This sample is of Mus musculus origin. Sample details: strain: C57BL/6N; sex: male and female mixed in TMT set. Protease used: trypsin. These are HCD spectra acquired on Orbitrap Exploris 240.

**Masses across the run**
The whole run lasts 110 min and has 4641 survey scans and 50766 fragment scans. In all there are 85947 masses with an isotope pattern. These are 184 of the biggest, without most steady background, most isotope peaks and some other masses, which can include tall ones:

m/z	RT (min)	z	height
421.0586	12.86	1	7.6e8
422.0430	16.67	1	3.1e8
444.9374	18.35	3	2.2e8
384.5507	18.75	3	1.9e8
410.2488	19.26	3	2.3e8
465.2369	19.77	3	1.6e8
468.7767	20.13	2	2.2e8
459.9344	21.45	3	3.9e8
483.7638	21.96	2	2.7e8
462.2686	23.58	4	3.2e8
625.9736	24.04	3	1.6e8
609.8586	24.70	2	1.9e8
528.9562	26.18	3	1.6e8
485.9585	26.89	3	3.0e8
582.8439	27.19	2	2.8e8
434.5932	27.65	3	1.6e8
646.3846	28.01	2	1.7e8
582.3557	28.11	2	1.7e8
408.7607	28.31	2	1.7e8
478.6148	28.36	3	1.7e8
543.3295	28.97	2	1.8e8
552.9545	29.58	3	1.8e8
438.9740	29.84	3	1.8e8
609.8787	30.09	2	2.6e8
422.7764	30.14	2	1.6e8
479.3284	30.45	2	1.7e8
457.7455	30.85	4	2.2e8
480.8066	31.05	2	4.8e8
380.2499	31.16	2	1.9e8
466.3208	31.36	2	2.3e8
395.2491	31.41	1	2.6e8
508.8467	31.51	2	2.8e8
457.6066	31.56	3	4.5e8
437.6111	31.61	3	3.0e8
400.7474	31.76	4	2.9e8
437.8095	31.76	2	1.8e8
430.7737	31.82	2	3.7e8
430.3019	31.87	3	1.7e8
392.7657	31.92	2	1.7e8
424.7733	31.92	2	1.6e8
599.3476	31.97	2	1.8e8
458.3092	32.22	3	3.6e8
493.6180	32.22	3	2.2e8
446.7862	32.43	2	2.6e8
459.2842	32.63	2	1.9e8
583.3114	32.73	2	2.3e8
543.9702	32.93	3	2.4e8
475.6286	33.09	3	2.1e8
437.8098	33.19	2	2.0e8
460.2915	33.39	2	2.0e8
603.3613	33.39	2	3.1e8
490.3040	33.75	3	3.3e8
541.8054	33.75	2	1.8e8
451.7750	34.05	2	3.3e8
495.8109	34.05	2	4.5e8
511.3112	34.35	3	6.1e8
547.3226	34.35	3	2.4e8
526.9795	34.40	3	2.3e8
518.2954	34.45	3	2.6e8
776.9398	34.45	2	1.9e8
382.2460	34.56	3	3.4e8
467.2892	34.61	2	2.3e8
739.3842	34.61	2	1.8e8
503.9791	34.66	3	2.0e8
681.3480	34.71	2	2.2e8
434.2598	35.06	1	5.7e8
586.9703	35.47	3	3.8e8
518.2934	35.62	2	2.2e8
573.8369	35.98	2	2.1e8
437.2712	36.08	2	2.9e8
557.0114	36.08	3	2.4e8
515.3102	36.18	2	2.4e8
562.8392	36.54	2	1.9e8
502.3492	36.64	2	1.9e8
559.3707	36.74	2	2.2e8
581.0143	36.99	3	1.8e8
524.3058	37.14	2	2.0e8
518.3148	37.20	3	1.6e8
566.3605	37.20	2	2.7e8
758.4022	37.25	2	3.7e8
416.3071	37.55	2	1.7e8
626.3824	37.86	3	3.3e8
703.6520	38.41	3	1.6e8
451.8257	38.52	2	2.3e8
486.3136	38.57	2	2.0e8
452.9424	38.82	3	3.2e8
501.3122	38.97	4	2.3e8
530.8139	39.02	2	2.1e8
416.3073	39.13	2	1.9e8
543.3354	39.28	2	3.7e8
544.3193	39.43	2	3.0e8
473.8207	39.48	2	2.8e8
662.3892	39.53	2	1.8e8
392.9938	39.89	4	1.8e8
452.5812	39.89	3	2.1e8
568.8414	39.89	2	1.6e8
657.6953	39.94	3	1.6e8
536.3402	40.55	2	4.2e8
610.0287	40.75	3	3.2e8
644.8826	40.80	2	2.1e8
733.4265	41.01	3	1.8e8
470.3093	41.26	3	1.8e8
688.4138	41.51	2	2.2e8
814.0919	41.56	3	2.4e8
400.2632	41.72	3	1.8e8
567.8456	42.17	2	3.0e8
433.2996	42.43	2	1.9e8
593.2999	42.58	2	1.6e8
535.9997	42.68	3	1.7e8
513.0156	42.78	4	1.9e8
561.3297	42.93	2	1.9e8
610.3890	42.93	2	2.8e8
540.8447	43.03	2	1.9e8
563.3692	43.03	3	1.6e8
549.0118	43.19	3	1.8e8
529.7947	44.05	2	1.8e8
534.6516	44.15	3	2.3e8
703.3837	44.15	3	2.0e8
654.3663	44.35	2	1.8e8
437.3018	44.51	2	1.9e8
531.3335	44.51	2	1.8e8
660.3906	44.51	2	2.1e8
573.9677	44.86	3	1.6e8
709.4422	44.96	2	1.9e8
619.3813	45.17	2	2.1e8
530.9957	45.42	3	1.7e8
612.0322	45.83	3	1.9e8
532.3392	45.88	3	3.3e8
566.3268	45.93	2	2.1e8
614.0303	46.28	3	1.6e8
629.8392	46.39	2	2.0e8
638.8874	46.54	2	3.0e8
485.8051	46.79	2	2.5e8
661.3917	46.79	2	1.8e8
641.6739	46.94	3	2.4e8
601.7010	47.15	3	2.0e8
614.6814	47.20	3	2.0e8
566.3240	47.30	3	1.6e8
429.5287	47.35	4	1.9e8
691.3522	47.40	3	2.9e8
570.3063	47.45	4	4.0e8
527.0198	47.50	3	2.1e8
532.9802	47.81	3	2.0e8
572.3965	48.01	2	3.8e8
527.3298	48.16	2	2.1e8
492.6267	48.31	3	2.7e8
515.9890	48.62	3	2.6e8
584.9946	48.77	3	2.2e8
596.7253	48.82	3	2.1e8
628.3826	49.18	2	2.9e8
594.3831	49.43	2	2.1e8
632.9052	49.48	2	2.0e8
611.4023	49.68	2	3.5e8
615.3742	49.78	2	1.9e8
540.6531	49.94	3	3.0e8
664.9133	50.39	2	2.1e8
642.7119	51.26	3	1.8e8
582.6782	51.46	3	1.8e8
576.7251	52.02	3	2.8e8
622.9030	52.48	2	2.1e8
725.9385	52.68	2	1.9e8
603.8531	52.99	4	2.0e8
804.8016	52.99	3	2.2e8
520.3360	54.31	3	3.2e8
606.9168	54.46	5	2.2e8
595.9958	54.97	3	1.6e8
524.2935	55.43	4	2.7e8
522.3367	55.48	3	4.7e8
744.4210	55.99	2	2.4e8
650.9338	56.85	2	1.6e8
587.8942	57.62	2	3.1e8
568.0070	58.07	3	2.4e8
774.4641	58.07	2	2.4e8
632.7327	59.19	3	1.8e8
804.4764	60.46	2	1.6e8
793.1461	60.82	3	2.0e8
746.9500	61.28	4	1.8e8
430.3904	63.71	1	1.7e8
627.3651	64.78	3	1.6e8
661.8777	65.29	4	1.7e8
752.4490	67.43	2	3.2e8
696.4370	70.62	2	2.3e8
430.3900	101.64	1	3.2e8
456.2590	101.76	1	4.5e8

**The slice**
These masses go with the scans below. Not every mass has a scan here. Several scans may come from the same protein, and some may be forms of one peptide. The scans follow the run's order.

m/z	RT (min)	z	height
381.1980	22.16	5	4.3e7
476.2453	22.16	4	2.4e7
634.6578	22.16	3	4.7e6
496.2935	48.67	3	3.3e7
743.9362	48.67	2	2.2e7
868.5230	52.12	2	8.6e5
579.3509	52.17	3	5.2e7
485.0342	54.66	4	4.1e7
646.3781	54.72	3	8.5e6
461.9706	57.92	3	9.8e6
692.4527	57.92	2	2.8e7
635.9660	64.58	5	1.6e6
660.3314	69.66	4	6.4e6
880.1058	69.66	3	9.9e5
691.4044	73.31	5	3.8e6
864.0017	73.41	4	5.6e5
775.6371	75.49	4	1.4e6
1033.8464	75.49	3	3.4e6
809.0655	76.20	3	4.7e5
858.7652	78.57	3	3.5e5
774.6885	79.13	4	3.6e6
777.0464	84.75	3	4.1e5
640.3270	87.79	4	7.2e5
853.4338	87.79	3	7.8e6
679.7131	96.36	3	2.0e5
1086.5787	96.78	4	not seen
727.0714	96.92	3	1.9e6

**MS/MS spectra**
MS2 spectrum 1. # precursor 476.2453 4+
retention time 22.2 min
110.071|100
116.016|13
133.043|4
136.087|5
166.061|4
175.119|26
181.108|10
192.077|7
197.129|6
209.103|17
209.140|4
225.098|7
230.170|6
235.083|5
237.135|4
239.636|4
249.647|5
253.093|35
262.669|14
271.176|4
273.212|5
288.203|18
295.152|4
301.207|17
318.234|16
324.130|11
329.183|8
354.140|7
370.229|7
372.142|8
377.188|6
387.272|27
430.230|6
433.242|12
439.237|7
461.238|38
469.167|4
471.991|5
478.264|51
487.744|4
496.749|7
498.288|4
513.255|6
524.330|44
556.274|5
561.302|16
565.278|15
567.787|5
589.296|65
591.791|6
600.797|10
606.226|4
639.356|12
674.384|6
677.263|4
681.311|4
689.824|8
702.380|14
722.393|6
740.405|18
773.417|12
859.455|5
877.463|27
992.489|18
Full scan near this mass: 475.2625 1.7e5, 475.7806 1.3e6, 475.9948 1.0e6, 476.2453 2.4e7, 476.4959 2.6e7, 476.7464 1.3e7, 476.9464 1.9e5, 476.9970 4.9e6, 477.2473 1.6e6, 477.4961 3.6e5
Putative peptide: [TMT6plex]-AC[Carbamidomethyl]QIAHDHTDHVIR (confidence 0.99)
Source protein: Cytochrome P450 4B1 (Cyp4b1, Q64462)
Annotation: [(110.071, "immonium H"), (133.043, "immonium C(cam)"), (175.119, "y1"), (181.108, "AH-28 internal"), (209.103, "AH internal"), (209.140, "HV-28 internal"), (225.098, "HD-28 internal"), (230.170, "intact tag"), (237.135, "HV internal"), (253.093, "HD internal"), (262.669, "y4^2+"), (271.176, "y2-17"), (273.212, "a1"), (288.203, "y2"), (301.207, "b1"), (324.130, "AHD internal"), (354.140, "DHT internal"), (377.188, "y9^3+"), (387.272, "y3"), (430.230, "y7-18^2+"), (433.242, "a2"), (439.237, "y7^2+"), (461.238, "b2"), (469.167, "DHTD internal"), (471.991, "parent-17^4+"), (487.744, "y8-18^2+"), (496.749, "y8^2+"), (513.255, "b7^2+"), (524.330, "y4"), (556.274, "y9-18^2+"), (561.302, "a3"), (565.278, "y9^2+"), (589.296, "b3"), (591.791, "y10-18^2+"), (600.797, "y10^2+"), (639.356, "y5"), (674.384, "a4"), (681.311, "b10-17^2+"), (689.824, "b10^2+"), (702.380, "b4"), (722.393, "y6-18"), (740.405, "y6"), (773.417, "b5"), (859.455, "y7-18"), (877.463, "y7"), (992.489, "y8")]

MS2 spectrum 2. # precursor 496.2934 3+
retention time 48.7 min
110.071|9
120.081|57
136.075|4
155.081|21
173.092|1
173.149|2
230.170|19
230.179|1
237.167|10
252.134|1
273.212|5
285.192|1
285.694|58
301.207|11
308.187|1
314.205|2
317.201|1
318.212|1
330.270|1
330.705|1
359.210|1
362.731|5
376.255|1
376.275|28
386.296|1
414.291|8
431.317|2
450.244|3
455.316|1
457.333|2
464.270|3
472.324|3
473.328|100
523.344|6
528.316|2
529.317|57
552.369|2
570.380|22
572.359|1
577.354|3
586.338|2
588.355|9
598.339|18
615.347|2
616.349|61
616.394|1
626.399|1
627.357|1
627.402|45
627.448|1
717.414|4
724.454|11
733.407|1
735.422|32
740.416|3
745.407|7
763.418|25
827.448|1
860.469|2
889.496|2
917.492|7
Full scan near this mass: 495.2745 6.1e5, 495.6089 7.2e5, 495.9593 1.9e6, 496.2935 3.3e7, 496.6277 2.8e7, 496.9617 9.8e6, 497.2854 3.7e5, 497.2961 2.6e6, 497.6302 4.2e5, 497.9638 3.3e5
Putative peptide: [TMT6plex]-ALDSFPGPPK[TMT6plex] (confidence 0.99)
Source protein: Cytochrome P450 4B1 (Cyp4b1, Q64462)
Annotation: [(120.081, "immonium F"), (155.081, "PG internal"), (230.170, "intact tag"), (237.167, "y2^2+"), (252.134, "PGP internal"), (273.212, "a1"), (285.694, "y3^2+"), (301.207, "b1"), (314.205, "y4^2+"), (362.731, "y5^2+"), (376.275, "y1"), (386.296, "a2"), (414.291, "b2"), (455.316, "y2-18"), (473.328, "y2"), (529.317, "b3"), (552.369, "y3-18"), (570.380, "y3"), (588.355, "a4"), (598.339, "b4-18"), (616.349, "b4"), (627.402, "y4"), (724.454, "y5"), (735.422, "a5"), (745.407, "b5-18"), (763.418, "b5"), (860.469, "b6"), (889.496, "a7"), (917.492, "b7")]

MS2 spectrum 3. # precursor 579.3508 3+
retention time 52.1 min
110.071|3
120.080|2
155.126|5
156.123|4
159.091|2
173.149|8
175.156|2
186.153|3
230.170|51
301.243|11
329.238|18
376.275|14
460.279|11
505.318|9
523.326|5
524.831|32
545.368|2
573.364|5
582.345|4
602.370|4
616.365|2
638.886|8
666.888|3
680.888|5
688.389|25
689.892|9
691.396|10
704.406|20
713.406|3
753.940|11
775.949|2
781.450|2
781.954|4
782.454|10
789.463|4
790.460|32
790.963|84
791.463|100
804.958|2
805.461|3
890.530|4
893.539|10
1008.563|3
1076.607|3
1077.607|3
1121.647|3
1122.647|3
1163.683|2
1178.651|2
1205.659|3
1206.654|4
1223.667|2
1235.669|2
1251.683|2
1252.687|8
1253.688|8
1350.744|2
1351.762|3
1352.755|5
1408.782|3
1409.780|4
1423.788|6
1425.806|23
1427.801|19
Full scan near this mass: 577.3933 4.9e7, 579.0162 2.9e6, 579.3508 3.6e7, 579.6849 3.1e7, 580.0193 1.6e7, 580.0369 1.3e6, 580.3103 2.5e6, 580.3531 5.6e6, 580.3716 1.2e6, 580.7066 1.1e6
Putative peptide: [TMT6plex]-VMLDK[TMT6plex]WEK[TMT6plex] (confidence 0.99)
Source protein: Cytochrome P450 4B1 (Cyp4b1, Q64462) (or a close relative)
Annotation: [(159.091, "immonium W"), (230.170, "intact tag"), (301.243, "a1"), (329.238, "b1"), (376.275, "y1"), (460.279, "b2"), (505.318, "y2"), (523.326, "b5^2+"), (524.831, "y4^2+"), (545.368, "a3"), (573.364, "b3"), (582.345, "y5^2+"), (616.365, "b6^2+"), (638.886, "y6^2+"), (680.888, "b7^2+"), (688.389, "b4"), (691.396, "y3"), (704.406, "y7^2+"), (1163.683, "y5")]

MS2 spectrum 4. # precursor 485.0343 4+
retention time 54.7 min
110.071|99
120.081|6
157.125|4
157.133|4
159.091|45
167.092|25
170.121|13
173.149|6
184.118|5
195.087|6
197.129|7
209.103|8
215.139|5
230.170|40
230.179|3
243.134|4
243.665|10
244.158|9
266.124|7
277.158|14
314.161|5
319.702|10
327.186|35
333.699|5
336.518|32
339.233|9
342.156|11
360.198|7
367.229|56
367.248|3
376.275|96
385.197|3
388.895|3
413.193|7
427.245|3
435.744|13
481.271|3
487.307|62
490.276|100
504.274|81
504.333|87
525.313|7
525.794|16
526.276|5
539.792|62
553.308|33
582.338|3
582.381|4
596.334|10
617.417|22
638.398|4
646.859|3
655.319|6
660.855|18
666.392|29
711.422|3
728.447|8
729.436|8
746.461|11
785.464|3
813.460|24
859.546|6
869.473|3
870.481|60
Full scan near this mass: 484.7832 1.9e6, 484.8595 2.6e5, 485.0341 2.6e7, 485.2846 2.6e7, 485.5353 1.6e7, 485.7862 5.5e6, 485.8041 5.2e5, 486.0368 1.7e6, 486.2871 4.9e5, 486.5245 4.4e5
Putative peptide: [TMT6plex]-HWLFGHALEIQK[TMT6plex] (confidence 0.99)
Source protein: Cytochrome P450 4B1 (Cyp4b1, Q64462)
Annotation: [(110.071, "immonium H"), (120.081, "immonium F"), (159.091, "immonium W"), (167.092, "GH-28 internal"), (184.118, "b1^2+"), (195.087, "GH internal"), (209.103, "HA internal"), (215.139, "LE-28 internal"), (230.170, "intact tag"), (243.134, "LE internal"), (244.158, "y2-17^2+"), (266.124, "GHA internal"), (277.158, "b2^2+"), (333.699, "b3^2+"), (336.518, "b6^3+"), (339.233, "a1"), (342.156, "FGH internal"), (360.198, "b7^3+"), (367.229, "b1"), (376.275, "y1"), (413.193, "FGHA internal"), (435.744, "b5^2+"), (487.307, "y2-17"), (504.274, "b6^2+"), (504.333, "y2"), (525.313, "a2"), (539.792, "b7^2+"), (553.308, "b2"), (596.334, "b8^2+"), (617.417, "y3"), (638.398, "a3"), (660.855, "b9^2+"), (666.392, "b3"), (728.447, "y4-18"), (729.436, "y4-17"), (746.461, "y4"), (785.464, "a4"), (813.460, "b4"), (859.546, "y5"), (870.481, "b5")]

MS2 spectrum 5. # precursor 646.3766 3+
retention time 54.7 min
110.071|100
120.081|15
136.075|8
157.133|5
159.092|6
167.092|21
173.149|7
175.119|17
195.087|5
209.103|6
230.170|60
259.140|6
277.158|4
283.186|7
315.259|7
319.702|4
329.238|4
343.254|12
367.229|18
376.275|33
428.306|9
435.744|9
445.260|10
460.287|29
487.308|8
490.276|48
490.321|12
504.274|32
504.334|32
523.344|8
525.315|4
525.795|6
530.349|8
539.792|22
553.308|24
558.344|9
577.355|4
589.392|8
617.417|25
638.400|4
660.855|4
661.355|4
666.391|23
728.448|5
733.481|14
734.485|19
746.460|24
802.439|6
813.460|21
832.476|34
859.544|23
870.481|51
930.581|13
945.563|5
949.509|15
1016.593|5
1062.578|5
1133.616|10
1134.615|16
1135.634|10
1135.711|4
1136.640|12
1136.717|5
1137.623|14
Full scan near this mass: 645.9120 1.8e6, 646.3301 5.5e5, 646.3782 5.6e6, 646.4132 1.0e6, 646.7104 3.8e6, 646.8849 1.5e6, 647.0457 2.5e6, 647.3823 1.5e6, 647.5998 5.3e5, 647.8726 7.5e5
Same neutral mass as scan 4, at another charge and at about the same time. The peaks in common include that scan's b6^2+, b7^2+, b9^2+, y1, y2, y3, y4 and y5.
Putative peptide: [TMT6plex]-HWLFGHALEIQK[TMT6plex] (confidence 0.99)
Source protein: Cytochrome P450 4B1 (Cyp4b1, Q64462)
Annotation: [(110.071, "immonium H"), (120.081, "immonium F"), (159.092, "immonium W"), (167.092, "GH-28 internal"), (195.087, "GH internal"), (209.103, "HA internal"), (230.170, "intact tag"), (277.158, "b2^2+"), (367.229, "b1"), (376.275, "y1"), (435.744, "b5^2+"), (487.308, "y2-17"), (504.274, "b6^2+"), (504.334, "y2"), (525.315, "a2"), (539.792, "b7^2+"), (553.308, "b2"), (617.417, "y3"), (638.400, "a3"), (660.855, "b9^2+"), (661.355, "b9^2+ M+1"), (666.391, "b3"), (728.448, "y4-18"), (746.460, "y4"), (813.460, "b4"), (859.544, "y5"), (870.481, "b5"), (930.581, "y6")]

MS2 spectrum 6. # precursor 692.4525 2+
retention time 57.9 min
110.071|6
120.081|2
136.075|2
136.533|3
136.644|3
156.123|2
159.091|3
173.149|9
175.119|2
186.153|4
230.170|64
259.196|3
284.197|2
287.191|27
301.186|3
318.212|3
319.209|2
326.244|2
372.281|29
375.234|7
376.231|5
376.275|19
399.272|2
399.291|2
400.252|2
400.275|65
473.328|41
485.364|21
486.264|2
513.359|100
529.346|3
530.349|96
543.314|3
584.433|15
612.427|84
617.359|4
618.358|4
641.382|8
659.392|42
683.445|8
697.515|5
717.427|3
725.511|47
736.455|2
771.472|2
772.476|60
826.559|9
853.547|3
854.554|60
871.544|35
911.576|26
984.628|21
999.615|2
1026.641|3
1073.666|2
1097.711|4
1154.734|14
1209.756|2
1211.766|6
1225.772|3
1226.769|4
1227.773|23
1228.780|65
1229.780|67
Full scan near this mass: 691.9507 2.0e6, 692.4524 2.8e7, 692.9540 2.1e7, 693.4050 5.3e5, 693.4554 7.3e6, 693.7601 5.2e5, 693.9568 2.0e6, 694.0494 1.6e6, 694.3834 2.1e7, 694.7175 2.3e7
Putative peptide: [TMT6plex]-GLLVLEGPK[TMT6plex] (confidence 0.99)
Source protein: Cytochrome P450 4B1 (Cyp4b1, Q64462)
Annotation: [(230.170, "intact tag"), (259.196, "a1"), (287.191, "b1"), (326.244, "LLV internal"), (372.281, "a2"), (376.275, "y1"), (400.275, "b2"), (473.328, "y2"), (485.364, "a3"), (513.359, "b3"), (530.349, "y3"), (584.433, "a4"), (612.427, "b4"), (641.382, "y4-18"), (659.392, "y4"), (683.445, "parent-18^2+"), (697.515, "a5"), (725.511, "b5"), (772.476, "y5"), (826.559, "a6"), (854.554, "b6"), (871.544, "y6"), (911.576, "b7"), (984.628, "y7"), (1097.711, "y8")]

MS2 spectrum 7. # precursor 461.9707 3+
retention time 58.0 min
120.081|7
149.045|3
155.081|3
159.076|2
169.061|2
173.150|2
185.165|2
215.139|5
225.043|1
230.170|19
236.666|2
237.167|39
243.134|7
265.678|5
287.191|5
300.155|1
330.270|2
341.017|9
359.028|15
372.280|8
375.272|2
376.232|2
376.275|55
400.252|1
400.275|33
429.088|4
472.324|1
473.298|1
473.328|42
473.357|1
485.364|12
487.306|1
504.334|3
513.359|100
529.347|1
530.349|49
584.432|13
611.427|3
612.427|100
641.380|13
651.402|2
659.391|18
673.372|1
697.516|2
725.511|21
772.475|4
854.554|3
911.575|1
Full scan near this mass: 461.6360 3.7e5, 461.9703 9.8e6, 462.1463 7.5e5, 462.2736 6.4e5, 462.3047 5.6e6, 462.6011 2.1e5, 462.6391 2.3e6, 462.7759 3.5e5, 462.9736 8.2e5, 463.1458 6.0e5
Same neutral mass as scan 6, in a different charge state and at about the same time. The peaks in common include scan 6's b5, b6, b7, y1, y2, y3, y4 and y5.
Putative peptide: [TMT6plex]-GLLVLEGPK[TMT6plex] (confidence 0.99)
Source protein: Cytochrome P450 4B1 (Cyp4b1, Q64462)
Annotation: [(155.081, "GP internal"), (215.139, "LE-28 internal"), (230.170, "intact tag"), (237.167, "y2^2+"), (243.134, "LE internal"), (265.678, "y3^2+"), (287.191, "b1"), (300.155, "LEG internal"), (372.280, "a2"), (376.275, "y1"), (400.275, "b2"), (473.328, "y2"), (485.364, "a3"), (513.359, "b3"), (530.349, "y3"), (584.432, "a4"), (612.427, "b4"), (641.380, "y4-18"), (659.391, "y4"), (697.516, "a5"), (725.511, "b5"), (772.475, "y5"), (854.554, "b6"), (911.575, "b7")]

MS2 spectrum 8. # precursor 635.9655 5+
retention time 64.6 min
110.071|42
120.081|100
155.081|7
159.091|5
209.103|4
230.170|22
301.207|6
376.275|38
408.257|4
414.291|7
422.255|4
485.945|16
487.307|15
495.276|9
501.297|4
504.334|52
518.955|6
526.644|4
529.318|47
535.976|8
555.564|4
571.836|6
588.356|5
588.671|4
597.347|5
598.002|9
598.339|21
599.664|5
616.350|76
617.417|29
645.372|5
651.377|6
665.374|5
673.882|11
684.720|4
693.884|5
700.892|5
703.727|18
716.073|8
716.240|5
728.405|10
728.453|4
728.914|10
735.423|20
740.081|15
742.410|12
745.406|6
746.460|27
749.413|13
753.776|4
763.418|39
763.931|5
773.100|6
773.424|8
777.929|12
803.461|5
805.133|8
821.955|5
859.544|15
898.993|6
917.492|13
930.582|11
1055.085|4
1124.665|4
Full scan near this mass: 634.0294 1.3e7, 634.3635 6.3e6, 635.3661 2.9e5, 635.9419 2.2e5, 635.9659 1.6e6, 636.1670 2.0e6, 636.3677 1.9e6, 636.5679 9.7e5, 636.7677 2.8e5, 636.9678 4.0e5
Relative to scan 4, the neutral mass is about 1238.68 Da heavier. Recurring here: that scan's y1, y2, y3, y4 and y5. Shifted by that mass, divided by the ion's charge: scan 4's b1^2+ to 803.461 (b11^2+ here), b5^2+ to 1055.085 (b15^2+ here), b6^3+ to 749.413 (b16^3+ here).
Putative peptide: [TMT6plex]-ALDSFPGPPK[TMT6plex]HWLFGHALEIQK[TMT6plex] (confidence 0.99)
Source protein: Cytochrome P450 4B1 (Cyp4b1, Q64462)
Annotation: [(110.071, "immonium H"), (120.081, "immonium F"), (155.081, "PG internal"), (159.091, "immonium W"), (209.103, "HA internal"), (230.170, "intact tag"), (301.207, "b1"), (376.275, "y1"), (414.291, "b2"), (487.307, "y2-17"), (504.334, "y2"), (529.318, "b3"), (535.976, "b11^3+"), (588.356, "a4"), (598.002, "b12^3+"), (598.339, "b4-18"), (616.350, "b4"), (617.417, "y3"), (684.720, "b14^3+"), (703.727, "b15^3+"), (728.453, "y4-18"), (735.423, "a5"), (745.406, "b5-18"), (746.460, "y4"), (749.413, "b16^3+"), (753.776, "y15^3+"), (763.418, "b5"), (803.461, "b11^2+"), (805.133, "y17^3+"), (859.544, "y5"), (917.492, "b7"), (930.582, "y6"), (1055.085, "b15^2+"), (1124.665, "y8")]

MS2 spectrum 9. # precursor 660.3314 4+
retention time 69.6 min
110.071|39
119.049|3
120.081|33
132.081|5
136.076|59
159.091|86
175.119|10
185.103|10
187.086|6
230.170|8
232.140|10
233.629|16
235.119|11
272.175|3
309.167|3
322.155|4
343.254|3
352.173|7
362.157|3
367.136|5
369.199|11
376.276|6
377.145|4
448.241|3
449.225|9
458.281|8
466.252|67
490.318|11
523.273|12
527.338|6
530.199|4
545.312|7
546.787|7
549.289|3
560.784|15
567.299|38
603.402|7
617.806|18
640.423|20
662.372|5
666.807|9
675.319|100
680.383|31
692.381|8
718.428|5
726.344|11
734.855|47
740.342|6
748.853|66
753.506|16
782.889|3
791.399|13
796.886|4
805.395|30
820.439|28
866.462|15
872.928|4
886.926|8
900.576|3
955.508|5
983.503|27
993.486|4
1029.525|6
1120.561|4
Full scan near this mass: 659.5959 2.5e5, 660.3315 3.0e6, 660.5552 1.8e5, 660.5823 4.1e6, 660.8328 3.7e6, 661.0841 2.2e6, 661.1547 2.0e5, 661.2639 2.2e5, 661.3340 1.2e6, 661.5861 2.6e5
Putative peptide: [TMT6plex]-IDSFQYHNDFIYWLTPHGR (confidence 0.99)
Source protein: Cytochrome P450 4B1 (Cyp4b1, Q64462)
Annotation: [(110.071, "immonium H"), (120.081, "immonium F"), (136.076, "immonium Y"), (159.091, "immonium W"), (175.119, "y1"), (185.103, "y3^2+"), (230.170, "intact tag"), (232.140, "y2"), (233.629, "y4^2+"), (235.119, "PH internal"), (343.254, "b1"), (352.173, "y3-17"), (367.136, "HND internal"), (369.199, "y3"), (377.145, "NDF internal"), (448.241, "y4-18"), (449.225, "y4-17"), (458.281, "b2"), (466.252, "y4"), (530.199, "YHND internal"), (545.312, "b3"), (549.289, "y5-18"), (560.784, "b7^2+"), (567.299, "y5"), (617.806, "b8^2+"), (662.372, "y6-18"), (666.807, "b9-17^2+"), (675.319, "b9^2+"), (680.383, "y6"), (692.381, "b4"), (740.342, "b10-17^2+"), (748.853, "b10^2+"), (796.886, "b11-17^2+"), (805.395, "b11^2+"), (820.439, "b5"), (866.462, "y7"), (886.926, "b12^2+"), (955.508, "a6"), (983.503, "b6"), (1029.525, "y8"), (1120.561, "b7")]

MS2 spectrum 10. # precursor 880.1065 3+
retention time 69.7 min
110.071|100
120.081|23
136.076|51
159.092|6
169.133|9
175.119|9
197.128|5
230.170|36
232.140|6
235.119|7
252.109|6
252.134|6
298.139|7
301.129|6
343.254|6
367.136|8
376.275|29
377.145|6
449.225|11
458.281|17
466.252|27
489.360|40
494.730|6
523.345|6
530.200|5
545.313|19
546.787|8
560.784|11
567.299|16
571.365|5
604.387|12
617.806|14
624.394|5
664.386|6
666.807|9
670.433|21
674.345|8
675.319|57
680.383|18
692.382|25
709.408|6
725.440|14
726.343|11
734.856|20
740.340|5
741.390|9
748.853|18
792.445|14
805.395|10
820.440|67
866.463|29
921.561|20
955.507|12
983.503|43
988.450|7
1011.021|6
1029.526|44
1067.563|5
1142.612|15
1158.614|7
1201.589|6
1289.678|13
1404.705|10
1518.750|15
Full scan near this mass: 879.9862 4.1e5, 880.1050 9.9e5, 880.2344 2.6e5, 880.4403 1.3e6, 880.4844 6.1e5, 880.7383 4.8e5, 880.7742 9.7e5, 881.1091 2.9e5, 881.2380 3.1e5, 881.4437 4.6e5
The same neutral mass as scan 9, at another charge and at about the same time. The peaks in common include that scan's b11^2+, y1, y2, y4, y5, y6, y7 and y8.
Putative peptide: [TMT6plex]-IDSFQYHNDFIYWLTPHGR (confidence 0.99)
Source protein: Cytochrome P450 4B1 (Cyp4b1, Q64462)
Annotation: [(110.071, "immonium H"), (120.081, "immonium F"), (136.076, "immonium Y"), (159.092, "immonium W"), (175.119, "y1"), (230.170, "intact tag"), (232.140, "y2"), (235.119, "PH internal"), (252.109, "HN internal"), (301.129, "YH internal"), (343.254, "b1"), (367.136, "HND internal"), (377.145, "NDF internal"), (449.225, "y4-17"), (458.281, "b2"), (466.252, "y4"), (530.200, "YHND internal"), (545.313, "b3"), (560.784, "b7^2+"), (567.299, "y5"), (617.806, "b8^2+"), (664.386, "a4"), (666.807, "b9-17^2+"), (675.319, "b9^2+"), (680.383, "y6"), (692.382, "b4"), (740.340, "b10-17^2+"), (748.853, "b10^2+"), (792.445, "a5"), (805.395, "b11^2+"), (820.440, "b5"), (866.463, "y7"), (955.507, "a6"), (983.503, "b6"), (1029.526, "y8"), (1142.612, "y9"), (1289.678, "y10"), (1404.705, "y11"), (1518.750, "y12")]

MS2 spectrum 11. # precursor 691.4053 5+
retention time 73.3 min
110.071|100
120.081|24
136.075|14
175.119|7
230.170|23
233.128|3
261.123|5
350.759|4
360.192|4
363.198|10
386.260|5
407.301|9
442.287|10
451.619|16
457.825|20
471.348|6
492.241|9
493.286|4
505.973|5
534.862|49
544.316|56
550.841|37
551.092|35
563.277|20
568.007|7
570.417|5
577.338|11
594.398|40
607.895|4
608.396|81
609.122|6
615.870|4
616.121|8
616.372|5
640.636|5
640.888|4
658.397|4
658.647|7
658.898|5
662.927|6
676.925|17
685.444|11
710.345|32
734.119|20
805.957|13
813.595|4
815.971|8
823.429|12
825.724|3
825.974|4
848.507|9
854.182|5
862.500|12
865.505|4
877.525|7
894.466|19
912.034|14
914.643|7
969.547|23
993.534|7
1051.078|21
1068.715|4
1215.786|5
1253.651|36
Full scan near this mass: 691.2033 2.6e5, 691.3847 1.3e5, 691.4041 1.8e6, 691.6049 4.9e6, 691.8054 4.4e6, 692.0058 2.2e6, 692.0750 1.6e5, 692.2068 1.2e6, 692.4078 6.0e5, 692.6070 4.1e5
Putative peptide: [TMT6plex]-K[TMT6plex]LLTPGFHYDVLK[TMT6plex]PYVAIFAESTR (confidence 0.99)
Source protein: Cytochrome P450 4B1 (Cyp4b1, Q64462)
Annotation: [(110.071, "immonium H"), (120.081, "immonium F"), (136.075, "immonium Y"), (175.119, "y1"), (230.170, "intact tag"), (233.128, "PY-28 internal"), (261.123, "PY internal"), (350.759, "b2^2+"), (360.192, "PYV internal"), (363.198, "y3"), (407.301, "b3^2+"), (451.619, "b8^3+"), (457.825, "b4^2+"), (471.348, "LK[TMT6plex] internal"), (492.241, "y4"), (505.973, "b9^3+"), (534.862, "b6^2+"), (544.316, "b10^3+"), (563.277, "y5"), (570.417, "VLK[TMT6plex] internal"), (577.338, "b11^3+"), (608.396, "b7^2+"), (676.925, "b8^2+"), (685.444, "DVLK[TMT6plex] internal"), (710.345, "y6"), (734.119, "b13^3+"), (805.957, "y12^2+"), (813.595, "b3"), (815.971, "b10^2+"), (823.429, "y7"), (862.500, "y13^2+"), (865.505, "b11^2+"), (877.525, "b17^3+"), (894.466, "y8"), (912.034, "y14^2+"), (914.643, "b4"), (969.547, "y15^2+"), (993.534, "y9"), (1051.078, "y16^2+"), (1068.715, "b6"), (1215.786, "b7"), (1253.651, "y11")]

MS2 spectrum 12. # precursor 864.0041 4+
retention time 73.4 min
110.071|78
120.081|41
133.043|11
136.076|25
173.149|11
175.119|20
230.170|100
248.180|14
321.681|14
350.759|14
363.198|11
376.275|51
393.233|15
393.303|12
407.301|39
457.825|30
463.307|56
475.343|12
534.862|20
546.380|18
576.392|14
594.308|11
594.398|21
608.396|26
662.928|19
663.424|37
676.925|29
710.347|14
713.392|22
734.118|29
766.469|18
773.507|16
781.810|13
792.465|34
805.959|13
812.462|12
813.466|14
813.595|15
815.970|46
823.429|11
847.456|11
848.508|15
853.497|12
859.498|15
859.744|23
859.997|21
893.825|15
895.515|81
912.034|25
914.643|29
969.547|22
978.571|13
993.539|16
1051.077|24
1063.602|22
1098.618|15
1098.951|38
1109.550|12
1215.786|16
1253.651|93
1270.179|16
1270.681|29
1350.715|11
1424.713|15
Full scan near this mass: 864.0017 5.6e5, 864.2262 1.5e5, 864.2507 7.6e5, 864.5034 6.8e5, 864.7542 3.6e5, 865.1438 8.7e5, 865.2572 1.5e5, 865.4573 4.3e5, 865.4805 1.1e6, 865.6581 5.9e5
Same neutral mass as scan 11, in a different charge state and at about the same time. Recurring here: that scan's y6, y7, y9, y11, y12^2+, y14^2+, y15^2+ and y16^2+.
Putative peptide: [TMT6plex]-K[TMT6plex]LLTPGFHYDVLK[TMT6plex]PYVAIFAESTR (confidence 0.99)
Source protein: Cytochrome P450 4B1 (Cyp4b1, Q64462)
Annotation: [(110.071, "immonium H"), (120.081, "immonium F"), (136.076, "immonium Y"), (175.119, "y1"), (230.170, "intact tag"), (350.759, "b2^2+"), (363.198, "y3"), (407.301, "b3^2+"), (457.825, "b4^2+"), (534.862, "b6^2+"), (608.396, "b7^2+"), (676.925, "b8^2+"), (710.347, "y6"), (734.118, "b13^3+"), (766.469, "b14^3+"), (805.959, "y12^2+"), (813.595, "b3"), (815.970, "b10^2+"), (823.429, "y7"), (853.497, "y13-18^2+"), (859.498, "parent-18^4+"), (859.744, "parent-17^4+"), (859.997, "parent-17^4+ M+1"), (912.034, "y14^2+"), (914.643, "b4"), (969.547, "y15^2+"), (993.539, "y9"), (1051.077, "y16^2+"), (1215.786, "b7"), (1253.651, "y11"), (1270.179, "y20^2+"), (1270.681, "y20^2+ M+1")]

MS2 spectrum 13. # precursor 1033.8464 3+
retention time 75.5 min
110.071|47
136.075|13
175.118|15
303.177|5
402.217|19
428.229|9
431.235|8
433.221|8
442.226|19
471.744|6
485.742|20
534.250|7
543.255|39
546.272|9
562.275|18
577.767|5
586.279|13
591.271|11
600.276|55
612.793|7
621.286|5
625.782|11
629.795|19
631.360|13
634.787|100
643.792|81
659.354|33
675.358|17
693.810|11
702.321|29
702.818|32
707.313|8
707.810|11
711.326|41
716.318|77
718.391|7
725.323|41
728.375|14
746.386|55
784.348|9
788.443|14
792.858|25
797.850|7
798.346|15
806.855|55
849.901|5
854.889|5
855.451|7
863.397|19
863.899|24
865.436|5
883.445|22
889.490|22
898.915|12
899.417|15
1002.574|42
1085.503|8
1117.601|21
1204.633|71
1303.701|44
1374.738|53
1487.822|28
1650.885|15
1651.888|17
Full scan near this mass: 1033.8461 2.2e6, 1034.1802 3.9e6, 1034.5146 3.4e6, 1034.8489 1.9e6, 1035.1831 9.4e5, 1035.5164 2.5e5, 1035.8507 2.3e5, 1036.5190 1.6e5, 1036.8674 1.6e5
Putative peptide: [TMT6plex]-GDSGLSHSDNSYYLAVSDLTLLMQQR (confidence 0.99)
Source protein: Cytochrome P450 4B1 (Cyp4b1, Q64462)
Annotation: [(110.071, "immonium H"), (136.075, "immonium Y"), (175.118, "y1"), (303.177, "y2"), (402.217, "b2"), (431.235, "y3"), (433.221, "b7-18^2+"), (442.226, "b7^2+"), (485.742, "b8^2+"), (534.250, "b9-18^2+"), (543.255, "b9^2+"), (546.272, "b4"), (562.275, "y4"), (591.271, "b10-18^2+"), (600.276, "b10^2+"), (631.360, "a5"), (634.787, "b11-18^2+"), (643.792, "b11^2+"), (659.354, "b5"), (675.358, "y5"), (716.318, "b12-18^2+"), (718.391, "a6"), (725.323, "b12^2+"), (728.375, "b6-18"), (746.386, "b6"), (788.443, "y6"), (797.850, "b13-18^2+"), (798.346, "b13-17^2+"), (806.855, "b13^2+"), (854.889, "b14-17^2+"), (855.451, "a7"), (863.397, "b14^2+"), (863.899, "b14^2+ M+1"), (865.436, "b7-18"), (883.445, "b7"), (889.490, "y7"), (898.915, "b15^2+"), (899.417, "b15^2+ M+1"), (1002.574, "y8"), (1085.503, "b9"), (1117.601, "y9"), (1204.633, "y10"), (1303.701, "y11"), (1374.738, "y12"), (1487.822, "y13"), (1650.885, "y14"), (1651.888, "y14 M+1")]

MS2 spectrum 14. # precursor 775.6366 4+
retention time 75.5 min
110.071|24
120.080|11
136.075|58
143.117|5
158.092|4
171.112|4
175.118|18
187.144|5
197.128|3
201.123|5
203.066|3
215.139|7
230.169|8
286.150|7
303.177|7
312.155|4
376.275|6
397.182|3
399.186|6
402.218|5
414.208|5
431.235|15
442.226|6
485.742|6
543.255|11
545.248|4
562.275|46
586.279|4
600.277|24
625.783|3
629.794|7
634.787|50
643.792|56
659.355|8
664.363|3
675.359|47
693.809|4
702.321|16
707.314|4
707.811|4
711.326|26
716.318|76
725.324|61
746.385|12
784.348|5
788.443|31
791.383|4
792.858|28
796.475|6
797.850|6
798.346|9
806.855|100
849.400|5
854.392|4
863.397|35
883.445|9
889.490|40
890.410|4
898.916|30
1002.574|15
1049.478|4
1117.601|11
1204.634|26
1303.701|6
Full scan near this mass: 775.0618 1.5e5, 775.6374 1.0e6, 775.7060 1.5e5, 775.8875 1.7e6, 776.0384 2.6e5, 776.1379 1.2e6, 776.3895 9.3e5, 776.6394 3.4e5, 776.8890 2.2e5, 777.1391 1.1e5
The same neutral mass as scan 13, in a different charge state and at about the same time. Recurring here: scan 13's y4, y5, y6, y7, y8, y9, y10 and y11.
Putative peptide: [TMT6plex]-GDSGLSHSDNSYYLAVSDLTLLMQQR (confidence 0.99)
Source protein: Cytochrome P450 4B1 (Cyp4b1, Q64462)
Annotation: [(110.071, "immonium H"), (136.075, "immonium Y"), (143.117, "GL-28 internal"), (158.092, "y1-17"), (171.112, "GL internal"), (175.118, "y1"), (187.144, "LT-28 internal"), (197.128, "LT-18 internal"), (201.123, "LS internal"), (203.066, "DS internal"), (215.139, "LT internal"), (230.169, "intact tag"), (286.150, "y2-17"), (303.177, "y2"), (402.218, "b2"), (414.208, "y3-17"), (431.235, "y3"), (442.226, "b7^2+"), (485.742, "b8^2+"), (543.255, "b9^2+"), (545.248, "y4-17"), (562.275, "y4"), (600.277, "b10^2+"), (634.787, "b11-18^2+"), (643.792, "b11^2+"), (659.355, "b5"), (675.359, "y5"), (716.318, "b12-18^2+"), (725.324, "b12^2+"), (746.385, "b6"), (788.443, "y6"), (797.850, "b13-18^2+"), (798.346, "b13-17^2+"), (806.855, "b13^2+"), (854.392, "b14-18^2+"), (863.397, "b14^2+"), (883.445, "b7"), (889.490, "y7"), (890.410, "b15-17^2+"), (898.916, "b15^2+"), (1002.574, "y8"), (1049.478, "b18^2+"), (1117.601, "y9"), (1204.634, "y10"), (1303.701, "y11")]

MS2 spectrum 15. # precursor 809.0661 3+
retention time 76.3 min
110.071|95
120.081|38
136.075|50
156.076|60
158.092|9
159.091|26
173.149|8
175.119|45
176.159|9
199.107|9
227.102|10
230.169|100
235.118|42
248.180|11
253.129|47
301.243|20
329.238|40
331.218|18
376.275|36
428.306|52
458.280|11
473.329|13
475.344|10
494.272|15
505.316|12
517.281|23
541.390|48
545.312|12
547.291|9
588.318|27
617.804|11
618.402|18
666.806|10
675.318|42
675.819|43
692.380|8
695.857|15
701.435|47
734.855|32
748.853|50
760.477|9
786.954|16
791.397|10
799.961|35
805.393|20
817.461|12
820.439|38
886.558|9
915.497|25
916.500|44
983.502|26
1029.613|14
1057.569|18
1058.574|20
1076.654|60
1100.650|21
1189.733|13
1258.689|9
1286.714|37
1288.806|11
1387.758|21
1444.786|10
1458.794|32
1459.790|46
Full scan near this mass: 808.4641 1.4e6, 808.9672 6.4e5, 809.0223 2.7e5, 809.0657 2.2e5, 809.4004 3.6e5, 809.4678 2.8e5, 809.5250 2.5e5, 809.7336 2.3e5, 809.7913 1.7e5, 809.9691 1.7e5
Relative to scan 9, this peptide measures about 213.12 Da lighter. Recurring here: that scan's b3, b4, b5, b6, b8^2+, b9^2+, b10^2+ and b11^2+. Shifted by that mass: that scan's y3 to 156.076 (y1 here), y4 to 253.129 (y2 here).
Putative peptide: [TMT6plex]-IDSFQYHNDFIYWLTPH (confidence 0.99)
Source protein: Cytochrome P450 4B1 (Cyp4b1, Q64462)
Annotation: [(110.071, "immonium H"), (120.081, "immonium F"), (136.075, "immonium Y"), (156.076, "y1"), (159.091, "immonium W"), (230.169, "intact tag"), (235.118, "y2-18"), (253.129, "y2"), (458.280, "b2"), (545.312, "b3"), (617.804, "b8^2+"), (666.806, "b9-17^2+"), (675.318, "b9^2+"), (675.819, "b9^2+ M+1"), (692.380, "b4"), (748.853, "b10^2+"), (805.393, "b11^2+"), (820.439, "b5"), (983.502, "b6")]

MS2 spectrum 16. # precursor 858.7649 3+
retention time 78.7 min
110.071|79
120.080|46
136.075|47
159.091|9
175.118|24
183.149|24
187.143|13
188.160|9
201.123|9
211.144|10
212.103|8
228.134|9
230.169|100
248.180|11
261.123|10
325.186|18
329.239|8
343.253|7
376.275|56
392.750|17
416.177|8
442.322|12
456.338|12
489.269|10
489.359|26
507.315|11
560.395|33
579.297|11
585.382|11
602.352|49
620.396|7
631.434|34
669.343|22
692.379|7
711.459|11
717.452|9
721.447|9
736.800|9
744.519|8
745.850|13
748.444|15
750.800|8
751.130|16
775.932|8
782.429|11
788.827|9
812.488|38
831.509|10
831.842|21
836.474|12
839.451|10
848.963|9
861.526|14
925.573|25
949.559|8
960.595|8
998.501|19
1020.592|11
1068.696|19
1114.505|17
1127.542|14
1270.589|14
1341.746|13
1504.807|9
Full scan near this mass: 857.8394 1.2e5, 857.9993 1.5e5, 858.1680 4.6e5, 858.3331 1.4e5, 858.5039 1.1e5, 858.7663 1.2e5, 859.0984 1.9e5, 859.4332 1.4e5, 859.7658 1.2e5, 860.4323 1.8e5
Putative peptide: [TMT6plex]-SFDIFC[Carbamidomethyl]DVGHM[Oxidation]ALDTLMK[TMT6plex] (confidence 0.99)
Source protein: Cytochrome P450 4B1 (Cyp4b1, Q64462)
Annotation: [(110.071, "immonium H"), (120.080, "immonium F"), (230.169, "intact tag"), (376.275, "y1"), (507.315, "y2"), (579.297, "b3"), (620.396, "y3"), (692.379, "b4"), (721.447, "y4"), (836.474, "y5"), (839.451, "b5"), (949.559, "y6"), (998.501, "y15^2+"), (1020.592, "y7"), (1114.505, "b7"), (1270.589, "b9")]

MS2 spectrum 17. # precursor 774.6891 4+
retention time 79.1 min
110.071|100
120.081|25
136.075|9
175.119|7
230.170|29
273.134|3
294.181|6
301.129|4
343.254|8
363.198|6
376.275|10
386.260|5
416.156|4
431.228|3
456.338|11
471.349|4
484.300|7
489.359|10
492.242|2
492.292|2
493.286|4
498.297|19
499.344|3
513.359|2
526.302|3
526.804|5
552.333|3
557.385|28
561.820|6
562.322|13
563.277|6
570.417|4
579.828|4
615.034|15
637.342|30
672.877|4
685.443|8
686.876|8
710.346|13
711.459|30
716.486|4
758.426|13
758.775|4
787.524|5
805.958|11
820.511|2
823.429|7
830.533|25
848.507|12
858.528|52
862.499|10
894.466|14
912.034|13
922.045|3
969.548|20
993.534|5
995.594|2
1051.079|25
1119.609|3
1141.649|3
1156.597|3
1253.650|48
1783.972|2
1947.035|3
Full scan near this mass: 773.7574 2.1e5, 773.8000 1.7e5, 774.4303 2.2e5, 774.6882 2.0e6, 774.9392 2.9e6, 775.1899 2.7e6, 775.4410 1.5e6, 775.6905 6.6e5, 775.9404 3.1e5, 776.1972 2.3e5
Against scan 12, the neutral mass is about 357.26 Da lighter. Recurring here: that scan's y6, y7, y9, y11, y12^2+, y14^2+, y15^2+ and y16^2+. Moved by the same mass, divided by the ion's charge: that scan's b3 to 456.338 (b2 here), b4 to 557.385 (b3 here), b7 to 858.528 (b6 here), b8^2+ to 498.297 (b7^2+ here), b10^2+ to 637.342 (b9^2+ here).
Putative peptide: [TMT6plex]-LLTPGFHYDVLK[TMT6plex]PYVAIFAESTR (confidence 0.99)
Source protein: Cytochrome P450 4B1 (Cyp4b1, Q64462)
Annotation: [(110.071, "immonium H"), (120.081, "immonium F"), (136.075, "immonium Y"), (175.119, "y1"), (230.170, "intact tag"), (273.134, "y5-18^2+"), (301.129, "HY internal"), (343.254, "b1"), (363.198, "y3"), (416.156, "HYD internal"), (431.228, "PYVA internal"), (456.338, "b2"), (471.349, "LK[TMT6plex] internal"), (492.242, "y4"), (498.297, "b7^2+"), (557.385, "b3"), (563.277, "y5"), (570.417, "VLK[TMT6plex] internal"), (579.828, "b8^2+"), (615.034, "b12^3+"), (637.342, "b9^2+"), (685.443, "DVLK[TMT6plex] internal"), (686.876, "b10^2+"), (710.346, "y6"), (711.459, "b5"), (805.958, "y12^2+"), (823.429, "y7"), (830.533, "a6"), (858.528, "b6"), (862.499, "y13^2+"), (894.466, "y8"), (912.034, "y14^2+"), (922.045, "b12^2+"), (969.548, "y15^2+"), (993.534, "y9"), (995.594, "b7"), (1051.079, "y16^2+"), (1119.609, "y17^2+"), (1156.597, "y10"), (1253.650, "y11")]

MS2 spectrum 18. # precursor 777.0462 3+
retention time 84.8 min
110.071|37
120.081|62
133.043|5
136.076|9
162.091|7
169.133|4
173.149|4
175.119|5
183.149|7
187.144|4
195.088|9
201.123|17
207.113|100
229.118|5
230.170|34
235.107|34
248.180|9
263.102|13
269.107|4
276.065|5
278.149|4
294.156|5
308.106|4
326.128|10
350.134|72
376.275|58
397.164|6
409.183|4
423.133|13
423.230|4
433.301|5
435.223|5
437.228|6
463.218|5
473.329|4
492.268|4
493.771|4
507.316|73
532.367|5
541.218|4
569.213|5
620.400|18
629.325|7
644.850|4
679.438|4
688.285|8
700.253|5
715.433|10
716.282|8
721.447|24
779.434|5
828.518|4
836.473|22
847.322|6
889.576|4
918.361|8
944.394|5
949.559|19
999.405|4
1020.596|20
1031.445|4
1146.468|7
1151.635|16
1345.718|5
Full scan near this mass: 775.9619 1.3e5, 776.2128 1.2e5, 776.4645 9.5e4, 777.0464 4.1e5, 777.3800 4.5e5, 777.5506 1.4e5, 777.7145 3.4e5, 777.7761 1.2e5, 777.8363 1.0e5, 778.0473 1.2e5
Compared with scan 16, the neutral mass is about 245.16 Da lighter. Recurring here: scan 16's y1, y2, y3, y4, y5, y6 and y7.
Putative peptide: SFDIFC[Carbamidomethyl]DVGHMALDTLMK[TMT6plex] (confidence 0.99)
Source protein: Cytochrome P450 4B1 (Cyp4b1, Q64462)
Annotation: [(110.071, "immonium H"), (120.081, "immonium F"), (133.043, "immonium C(cam)"), (195.088, "GH internal"), (201.123, "DI-28 internal"), (207.113, "a2"), (229.118, "DI internal"), (230.170, "intact tag"), (235.107, "b2"), (263.102, "FD internal"), (269.107, "HM internal"), (276.065, "C[Carbamidomethyl]D internal"), (294.156, "VGH internal"), (308.106, "FC[Carbamidomethyl] internal"), (326.128, "GHM internal"), (350.134, "b3"), (376.275, "y1"), (397.164, "GHMA internal"), (409.183, "DVGH internal"), (423.133, "FC[Carbamidomethyl]D internal"), (435.223, "a4"), (463.218, "b4"), (507.316, "y2"), (620.400, "y3"), (644.850, "y9^2+"), (721.447, "y4"), (836.473, "y5"), (949.559, "y6"), (1020.596, "y7"), (1151.635, "y8"), (1345.718, "y10")]

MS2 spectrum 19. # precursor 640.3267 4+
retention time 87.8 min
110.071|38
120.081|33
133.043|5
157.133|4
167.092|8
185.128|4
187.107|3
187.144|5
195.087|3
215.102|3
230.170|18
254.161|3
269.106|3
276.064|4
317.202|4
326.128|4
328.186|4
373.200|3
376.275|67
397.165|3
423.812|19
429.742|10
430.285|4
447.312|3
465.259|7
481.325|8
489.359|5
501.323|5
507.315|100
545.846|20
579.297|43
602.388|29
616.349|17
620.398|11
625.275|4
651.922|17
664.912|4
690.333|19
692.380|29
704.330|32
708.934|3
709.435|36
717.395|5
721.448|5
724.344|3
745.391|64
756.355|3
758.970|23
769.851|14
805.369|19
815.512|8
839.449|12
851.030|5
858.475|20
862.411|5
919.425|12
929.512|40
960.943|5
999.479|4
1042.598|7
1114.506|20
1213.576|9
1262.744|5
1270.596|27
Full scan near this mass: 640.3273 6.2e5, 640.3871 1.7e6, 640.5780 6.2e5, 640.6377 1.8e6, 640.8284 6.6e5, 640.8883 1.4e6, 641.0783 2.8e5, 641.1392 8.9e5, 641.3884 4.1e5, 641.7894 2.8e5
Compared with scan 18, the neutral mass is about 229.16 Da heavier. Recurring here: scan 18's y1, y2, y3 and y4. Moved by the same mass: scan 18's b3 to 579.297, b4 to 692.380.
Putative peptide: [TMT6plex]-SFDIFC[Carbamidomethyl]DVGHMALDTLMK[TMT6plex] (confidence 0.99)
Source protein: Cytochrome P450 4B1 (Cyp4b1, Q64462)
Annotation: [(110.071, "immonium H"), (120.081, "immonium F"), (133.043, "immonium C(cam)"), (157.133, "AL-28 internal"), (167.092, "GH-28 internal"), (185.128, "AL internal"), (187.107, "DV-28 internal"), (195.087, "GH internal"), (215.102, "DV internal"), (230.170, "intact tag"), (254.161, "y2^2+"), (269.106, "HM internal"), (276.064, "C[Carbamidomethyl]D internal"), (317.202, "b1"), (326.128, "GHM internal"), (376.275, "y1"), (397.165, "GHMA internal"), (507.315, "y2"), (579.297, "b3"), (602.388, "y3-18"), (620.398, "y3"), (692.380, "b4"), (704.330, "b10^2+"), (721.448, "y4"), (769.851, "b11^2+"), (805.369, "b12^2+"), (839.449, "b5"), (919.425, "b14^2+"), (960.943, "b15-18^2+"), (999.479, "b6"), (1114.506, "b7"), (1213.576, "b8"), (1270.596, "b9")]
Probably co-isolated: [TMT6plex]-SLADELALVDVLEDK[TMT6plex]LK[TMT6plex]/4 at m/z 640.39, with b2 430.285, y2 489.359, b3 501.323, b4 616.349, b5 745.391, b6 858.475, b7 929.512, b8 1042.598

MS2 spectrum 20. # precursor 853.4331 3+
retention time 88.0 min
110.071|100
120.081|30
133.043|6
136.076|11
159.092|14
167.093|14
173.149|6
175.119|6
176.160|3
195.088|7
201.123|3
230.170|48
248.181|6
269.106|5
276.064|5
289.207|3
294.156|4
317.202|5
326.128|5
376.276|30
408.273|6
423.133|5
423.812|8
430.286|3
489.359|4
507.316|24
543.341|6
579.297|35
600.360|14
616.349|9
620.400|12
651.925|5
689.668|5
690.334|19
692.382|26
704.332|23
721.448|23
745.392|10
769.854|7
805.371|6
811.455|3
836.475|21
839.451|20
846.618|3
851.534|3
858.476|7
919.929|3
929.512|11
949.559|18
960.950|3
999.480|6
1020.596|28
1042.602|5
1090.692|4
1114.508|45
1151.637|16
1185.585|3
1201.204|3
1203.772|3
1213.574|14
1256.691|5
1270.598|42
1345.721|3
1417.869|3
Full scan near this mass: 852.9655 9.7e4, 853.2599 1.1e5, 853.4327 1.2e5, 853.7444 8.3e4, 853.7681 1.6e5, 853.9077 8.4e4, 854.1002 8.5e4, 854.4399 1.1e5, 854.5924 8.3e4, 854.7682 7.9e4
The same neutral mass as scan 19, in a different charge state and at about the same time. Recurring here: that scan's b9, b10^2+, b11^2+, b12^2+, y1, y2, y3 and y4.
Putative peptide: [TMT6plex]-SFDIFC[Carbamidomethyl]DVGHMALDTLMK[TMT6plex] (confidence 0.99)
Source protein: Cytochrome P450 4B1 (Cyp4b1, Q64462)
Annotation: [(110.071, "immonium H"), (120.081, "immonium F"), (133.043, "immonium C(cam)"), (167.093, "GH-28 internal"), (195.088, "GH internal"), (230.170, "intact tag"), (269.106, "HM internal"), (276.064, "C[Carbamidomethyl]D internal"), (289.207, "a1"), (294.156, "VGH internal"), (317.202, "b1"), (326.128, "GHM internal"), (376.276, "y1"), (423.133, "FC[Carbamidomethyl]D internal"), (507.316, "y2"), (579.297, "b3"), (620.400, "y3"), (692.382, "b4"), (704.332, "b10^2+"), (721.448, "y4"), (769.854, "b11^2+"), (805.371, "b12^2+"), (811.455, "a5"), (836.475, "y5"), (839.451, "b5"), (949.559, "y6"), (960.950, "b15-18^2+"), (999.480, "b6"), (1020.596, "y7"), (1114.508, "b7"), (1151.637, "y8"), (1185.585, "a8"), (1213.574, "b8"), (1270.598, "b9"), (1345.721, "y10")]
Probably co-isolated: [TMT6plex]-SLADELALVDVLEDK[TMT6plex]LK[TMT6plex]/3 at m/z 853.51, with b2 430.286, y2 489.359, b4 616.349, b5 745.392, y3 846.618, b6 858.476, b7 929.512, b8 1042.602, y5 1090.692, y6 1203.772, b10 1256.691, y8 1417.869

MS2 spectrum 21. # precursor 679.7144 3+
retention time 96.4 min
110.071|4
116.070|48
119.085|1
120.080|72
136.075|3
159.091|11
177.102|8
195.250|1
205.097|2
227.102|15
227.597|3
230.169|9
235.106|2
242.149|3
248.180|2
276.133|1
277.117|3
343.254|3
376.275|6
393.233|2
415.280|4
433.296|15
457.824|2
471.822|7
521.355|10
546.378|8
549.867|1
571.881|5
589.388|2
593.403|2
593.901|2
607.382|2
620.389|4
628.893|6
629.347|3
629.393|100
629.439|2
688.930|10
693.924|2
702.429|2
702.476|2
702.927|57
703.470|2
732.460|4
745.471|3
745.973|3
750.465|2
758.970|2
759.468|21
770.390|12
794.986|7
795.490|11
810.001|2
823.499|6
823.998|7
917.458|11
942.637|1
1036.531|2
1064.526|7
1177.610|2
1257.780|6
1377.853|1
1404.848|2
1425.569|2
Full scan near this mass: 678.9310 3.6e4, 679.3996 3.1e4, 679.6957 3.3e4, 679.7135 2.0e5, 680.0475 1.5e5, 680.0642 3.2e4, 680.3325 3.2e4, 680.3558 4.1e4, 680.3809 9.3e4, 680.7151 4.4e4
Putative peptide: [TMT6plex]-YVYDFFLQWIGK[TMT6plex] (confidence 0.98)
Source protein: Cytochrome P450 4B1 (Cyp4b1, Q64462)
Annotation: [(120.080, "immonium F"), (136.075, "immonium Y"), (159.091, "immonium W"), (230.169, "intact tag"), (376.275, "y1"), (393.233, "b1"), (433.296, "y2"), (546.378, "y3"), (732.460, "y4"), (770.390, "b4"), (917.458, "b5"), (1036.531, "a6"), (1064.526, "b6"), (1177.610, "b7")]

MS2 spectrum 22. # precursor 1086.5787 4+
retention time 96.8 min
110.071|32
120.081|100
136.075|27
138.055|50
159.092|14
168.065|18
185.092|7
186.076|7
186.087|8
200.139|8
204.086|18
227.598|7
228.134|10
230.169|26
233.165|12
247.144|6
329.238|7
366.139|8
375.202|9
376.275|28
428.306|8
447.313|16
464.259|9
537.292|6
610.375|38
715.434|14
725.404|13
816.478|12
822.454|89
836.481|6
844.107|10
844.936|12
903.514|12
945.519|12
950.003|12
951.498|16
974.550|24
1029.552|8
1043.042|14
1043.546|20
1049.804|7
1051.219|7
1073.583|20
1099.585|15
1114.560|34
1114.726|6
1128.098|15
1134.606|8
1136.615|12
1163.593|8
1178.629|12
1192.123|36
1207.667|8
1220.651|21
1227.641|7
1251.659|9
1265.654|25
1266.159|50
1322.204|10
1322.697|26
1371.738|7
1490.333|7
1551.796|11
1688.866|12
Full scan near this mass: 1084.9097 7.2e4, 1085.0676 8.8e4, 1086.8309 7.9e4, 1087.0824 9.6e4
Putative peptide: [TMT6plex]-VVTWTEQFPYAHPLWLGQFIVFLNIYEPDYAK[TMT6plex] (confidence 0.99)
Source protein: Cytochrome P450 4B1 (Cyp4b1, Q64462)
Annotation: [(110.071, "immonium H"), (120.081, "immonium F"), (136.075, "immonium Y"), (159.092, "immonium W"), (186.087, "GQ internal"), (200.139, "LN-28 internal"), (228.134, "LN internal"), (230.169, "intact tag"), (247.144, "VF internal"), (329.238, "b1"), (375.202, "FLN internal"), (376.275, "y1"), (428.306, "b2"), (447.313, "y2"), (610.375, "y3"), (715.434, "b4"), (725.404, "y4"), (816.478, "b5"), (822.454, "y5"), (844.936, "b12^2+"), (945.519, "b6"), (950.003, "b14^2+"), (951.498, "y6"), (1043.042, "b15^2+"), (1043.546, "b15^2+ M+1"), (1073.583, "b7"), (1099.585, "b16^2+"), (1114.560, "y7"), (1128.098, "b17^2+"), (1192.123, "b18^2+"), (1220.651, "b8"), (1227.641, "y8"), (1265.654, "b19^2+"), (1266.159, "b19^2+ M+1"), (1322.204, "b20^2+"), (1322.697, "b20^2+ M+1"), (1371.738, "b21^2+"), (1551.796, "b11"), (1688.866, "b12")]

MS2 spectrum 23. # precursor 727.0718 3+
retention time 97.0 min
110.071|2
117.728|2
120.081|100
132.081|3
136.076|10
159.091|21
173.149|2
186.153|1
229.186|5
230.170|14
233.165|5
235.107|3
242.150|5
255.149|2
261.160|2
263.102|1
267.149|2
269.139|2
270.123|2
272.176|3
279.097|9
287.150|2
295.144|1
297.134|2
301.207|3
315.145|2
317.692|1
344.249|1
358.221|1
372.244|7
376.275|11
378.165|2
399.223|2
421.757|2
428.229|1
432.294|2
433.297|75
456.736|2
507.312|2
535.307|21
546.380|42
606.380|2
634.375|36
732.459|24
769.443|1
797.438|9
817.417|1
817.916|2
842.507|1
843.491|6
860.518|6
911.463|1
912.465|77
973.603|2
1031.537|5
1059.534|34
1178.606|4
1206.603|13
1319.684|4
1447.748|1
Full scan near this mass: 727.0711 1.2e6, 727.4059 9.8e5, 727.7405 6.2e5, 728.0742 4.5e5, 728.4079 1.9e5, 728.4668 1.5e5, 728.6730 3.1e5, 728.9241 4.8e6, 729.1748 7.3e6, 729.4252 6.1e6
Compared with scan 21, the neutral mass is about 142.07 Da heavier. The peaks in common include scan 21's y1, y2, y3 and y4. Moved by the same mass: scan 21's b1 to 535.307 (b3 here), b4 to 912.465 (b6 here), b5 to 1059.534 (b7 here), b6 to 1206.603 (b8 here), b7 to 1319.684 (b9 here).
Putative peptide: [TMT6plex]-AAYVYDFFLQWIGK[TMT6plex] (confidence 0.99)
Source protein: Cytochrome P450 4B1 (Cyp4b1, Q64462)
Annotation: [(120.081, "immonium F"), (136.076, "immonium Y"), (159.091, "immonium W"), (230.170, "intact tag"), (233.165, "FL-28 internal"), (235.107, "AY internal"), (242.150, "LQ internal"), (261.160, "FL internal"), (263.102, "DF internal"), (267.149, "FF-28 internal"), (279.097, "YD internal"), (287.150, "QW-28 internal"), (295.144, "FF internal"), (301.207, "b1"), (315.145, "QW internal"), (344.249, "a2"), (358.221, "y4-17^2+"), (372.244, "b2"), (376.275, "y1"), (378.165, "VYD internal"), (428.229, "LQW internal"), (433.297, "y2"), (507.312, "a3"), (535.307, "b3"), (546.380, "y3"), (606.380, "a4"), (634.375, "b4"), (732.459, "y4"), (769.443, "a5"), (797.438, "b5"), (843.491, "y5-17"), (860.518, "y5"), (912.465, "b6"), (973.603, "y6"), (1031.537, "a7"), (1059.534, "b7"), (1178.606, "a8"), (1206.603, "b8"), (1319.684, "b9"), (1447.748, "b10")]

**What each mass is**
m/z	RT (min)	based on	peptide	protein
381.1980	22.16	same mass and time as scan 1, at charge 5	[TMT6plex]-AC[Carbamidomethyl]QIAHDHTDHVIR	Cyp4b1
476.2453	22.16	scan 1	[TMT6plex]-AC[Carbamidomethyl]QIAHDHTDHVIR	Cyp4b1
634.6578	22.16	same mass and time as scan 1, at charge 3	[TMT6plex]-AC[Carbamidomethyl]QIAHDHTDHVIR	Cyp4b1
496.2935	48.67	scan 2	[TMT6plex]-ALDSFPGPPK[TMT6plex]	Cyp4b1
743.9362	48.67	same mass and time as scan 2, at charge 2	[TMT6plex]-ALDSFPGPPK[TMT6plex]	Cyp4b1
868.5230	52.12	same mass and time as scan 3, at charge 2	[TMT6plex]-VMLDK[TMT6plex]WEK[TMT6plex]	Cyp4b1 (or a close relative)
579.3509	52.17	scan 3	[TMT6plex]-VMLDK[TMT6plex]WEK[TMT6plex]	Cyp4b1 (or a close relative)
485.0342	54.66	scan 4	[TMT6plex]-HWLFGHALEIQK[TMT6plex]	Cyp4b1
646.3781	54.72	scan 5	[TMT6plex]-HWLFGHALEIQK[TMT6plex]	Cyp4b1
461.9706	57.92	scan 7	[TMT6plex]-GLLVLEGPK[TMT6plex]	Cyp4b1
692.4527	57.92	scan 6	[TMT6plex]-GLLVLEGPK[TMT6plex]	Cyp4b1
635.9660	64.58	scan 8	[TMT6plex]-ALDSFPGPPK[TMT6plex]HWLFGHALEIQK[TMT6plex]	Cyp4b1
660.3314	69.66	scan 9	[TMT6plex]-IDSFQYHNDFIYWLTPHGR	Cyp4b1
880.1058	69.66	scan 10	[TMT6plex]-IDSFQYHNDFIYWLTPHGR	Cyp4b1
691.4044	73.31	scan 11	[TMT6plex]-K[TMT6plex]LLTPGFHYDVLK[TMT6plex]PYVAIFAESTR	Cyp4b1
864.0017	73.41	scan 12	[TMT6plex]-K[TMT6plex]LLTPGFHYDVLK[TMT6plex]PYVAIFAESTR	Cyp4b1
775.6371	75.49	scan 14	[TMT6plex]-GDSGLSHSDNSYYLAVSDLTLLMQQR	Cyp4b1
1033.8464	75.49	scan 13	[TMT6plex]-GDSGLSHSDNSYYLAVSDLTLLMQQR	Cyp4b1
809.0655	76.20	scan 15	[TMT6plex]-IDSFQYHNDFIYWLTPH	Cyp4b1
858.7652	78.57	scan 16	[TMT6plex]-SFDIFC[Carbamidomethyl]DVGHM[Oxidation]ALDTLMK[TMT6plex]	Cyp4b1
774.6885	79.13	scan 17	[TMT6plex]-LLTPGFHYDVLK[TMT6plex]PYVAIFAESTR	Cyp4b1
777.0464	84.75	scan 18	SFDIFC[Carbamidomethyl]DVGHMALDTLMK[TMT6plex]	Cyp4b1
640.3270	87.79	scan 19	[TMT6plex]-SFDIFC[Carbamidomethyl]DVGHMALDTLMK[TMT6plex]	Cyp4b1
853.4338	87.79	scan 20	[TMT6plex]-SFDIFC[Carbamidomethyl]DVGHMALDTLMK[TMT6plex]	Cyp4b1
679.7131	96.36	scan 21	[TMT6plex]-YVYDFFLQWIGK[TMT6plex]	Cyp4b1
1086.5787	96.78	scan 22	[TMT6plex]-VVTWTEQFPYAHPLWLGQFIVFLNIYEPDYAK[TMT6plex]	Cyp4b1
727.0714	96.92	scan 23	[TMT6plex]-AAYVYDFFLQWIGK[TMT6plex]	Cyp4b1

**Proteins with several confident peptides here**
- Scans 1, 2, 3, 4, 5, 6, 7, 8, 9, 10, 11, 12, 13, 14, 15, 16, 17, 18, 19, 20, 21, 22 and 23: 15 peptides of Cytochrome P450 4B1 (Cyp4b1, Q64462). These scans cover residues 42-63, 70-101, 111-133, 139-170, 177-194, 200-244 and 249-262 of its 511 residues. 1 of the peptides could also come from a close relative.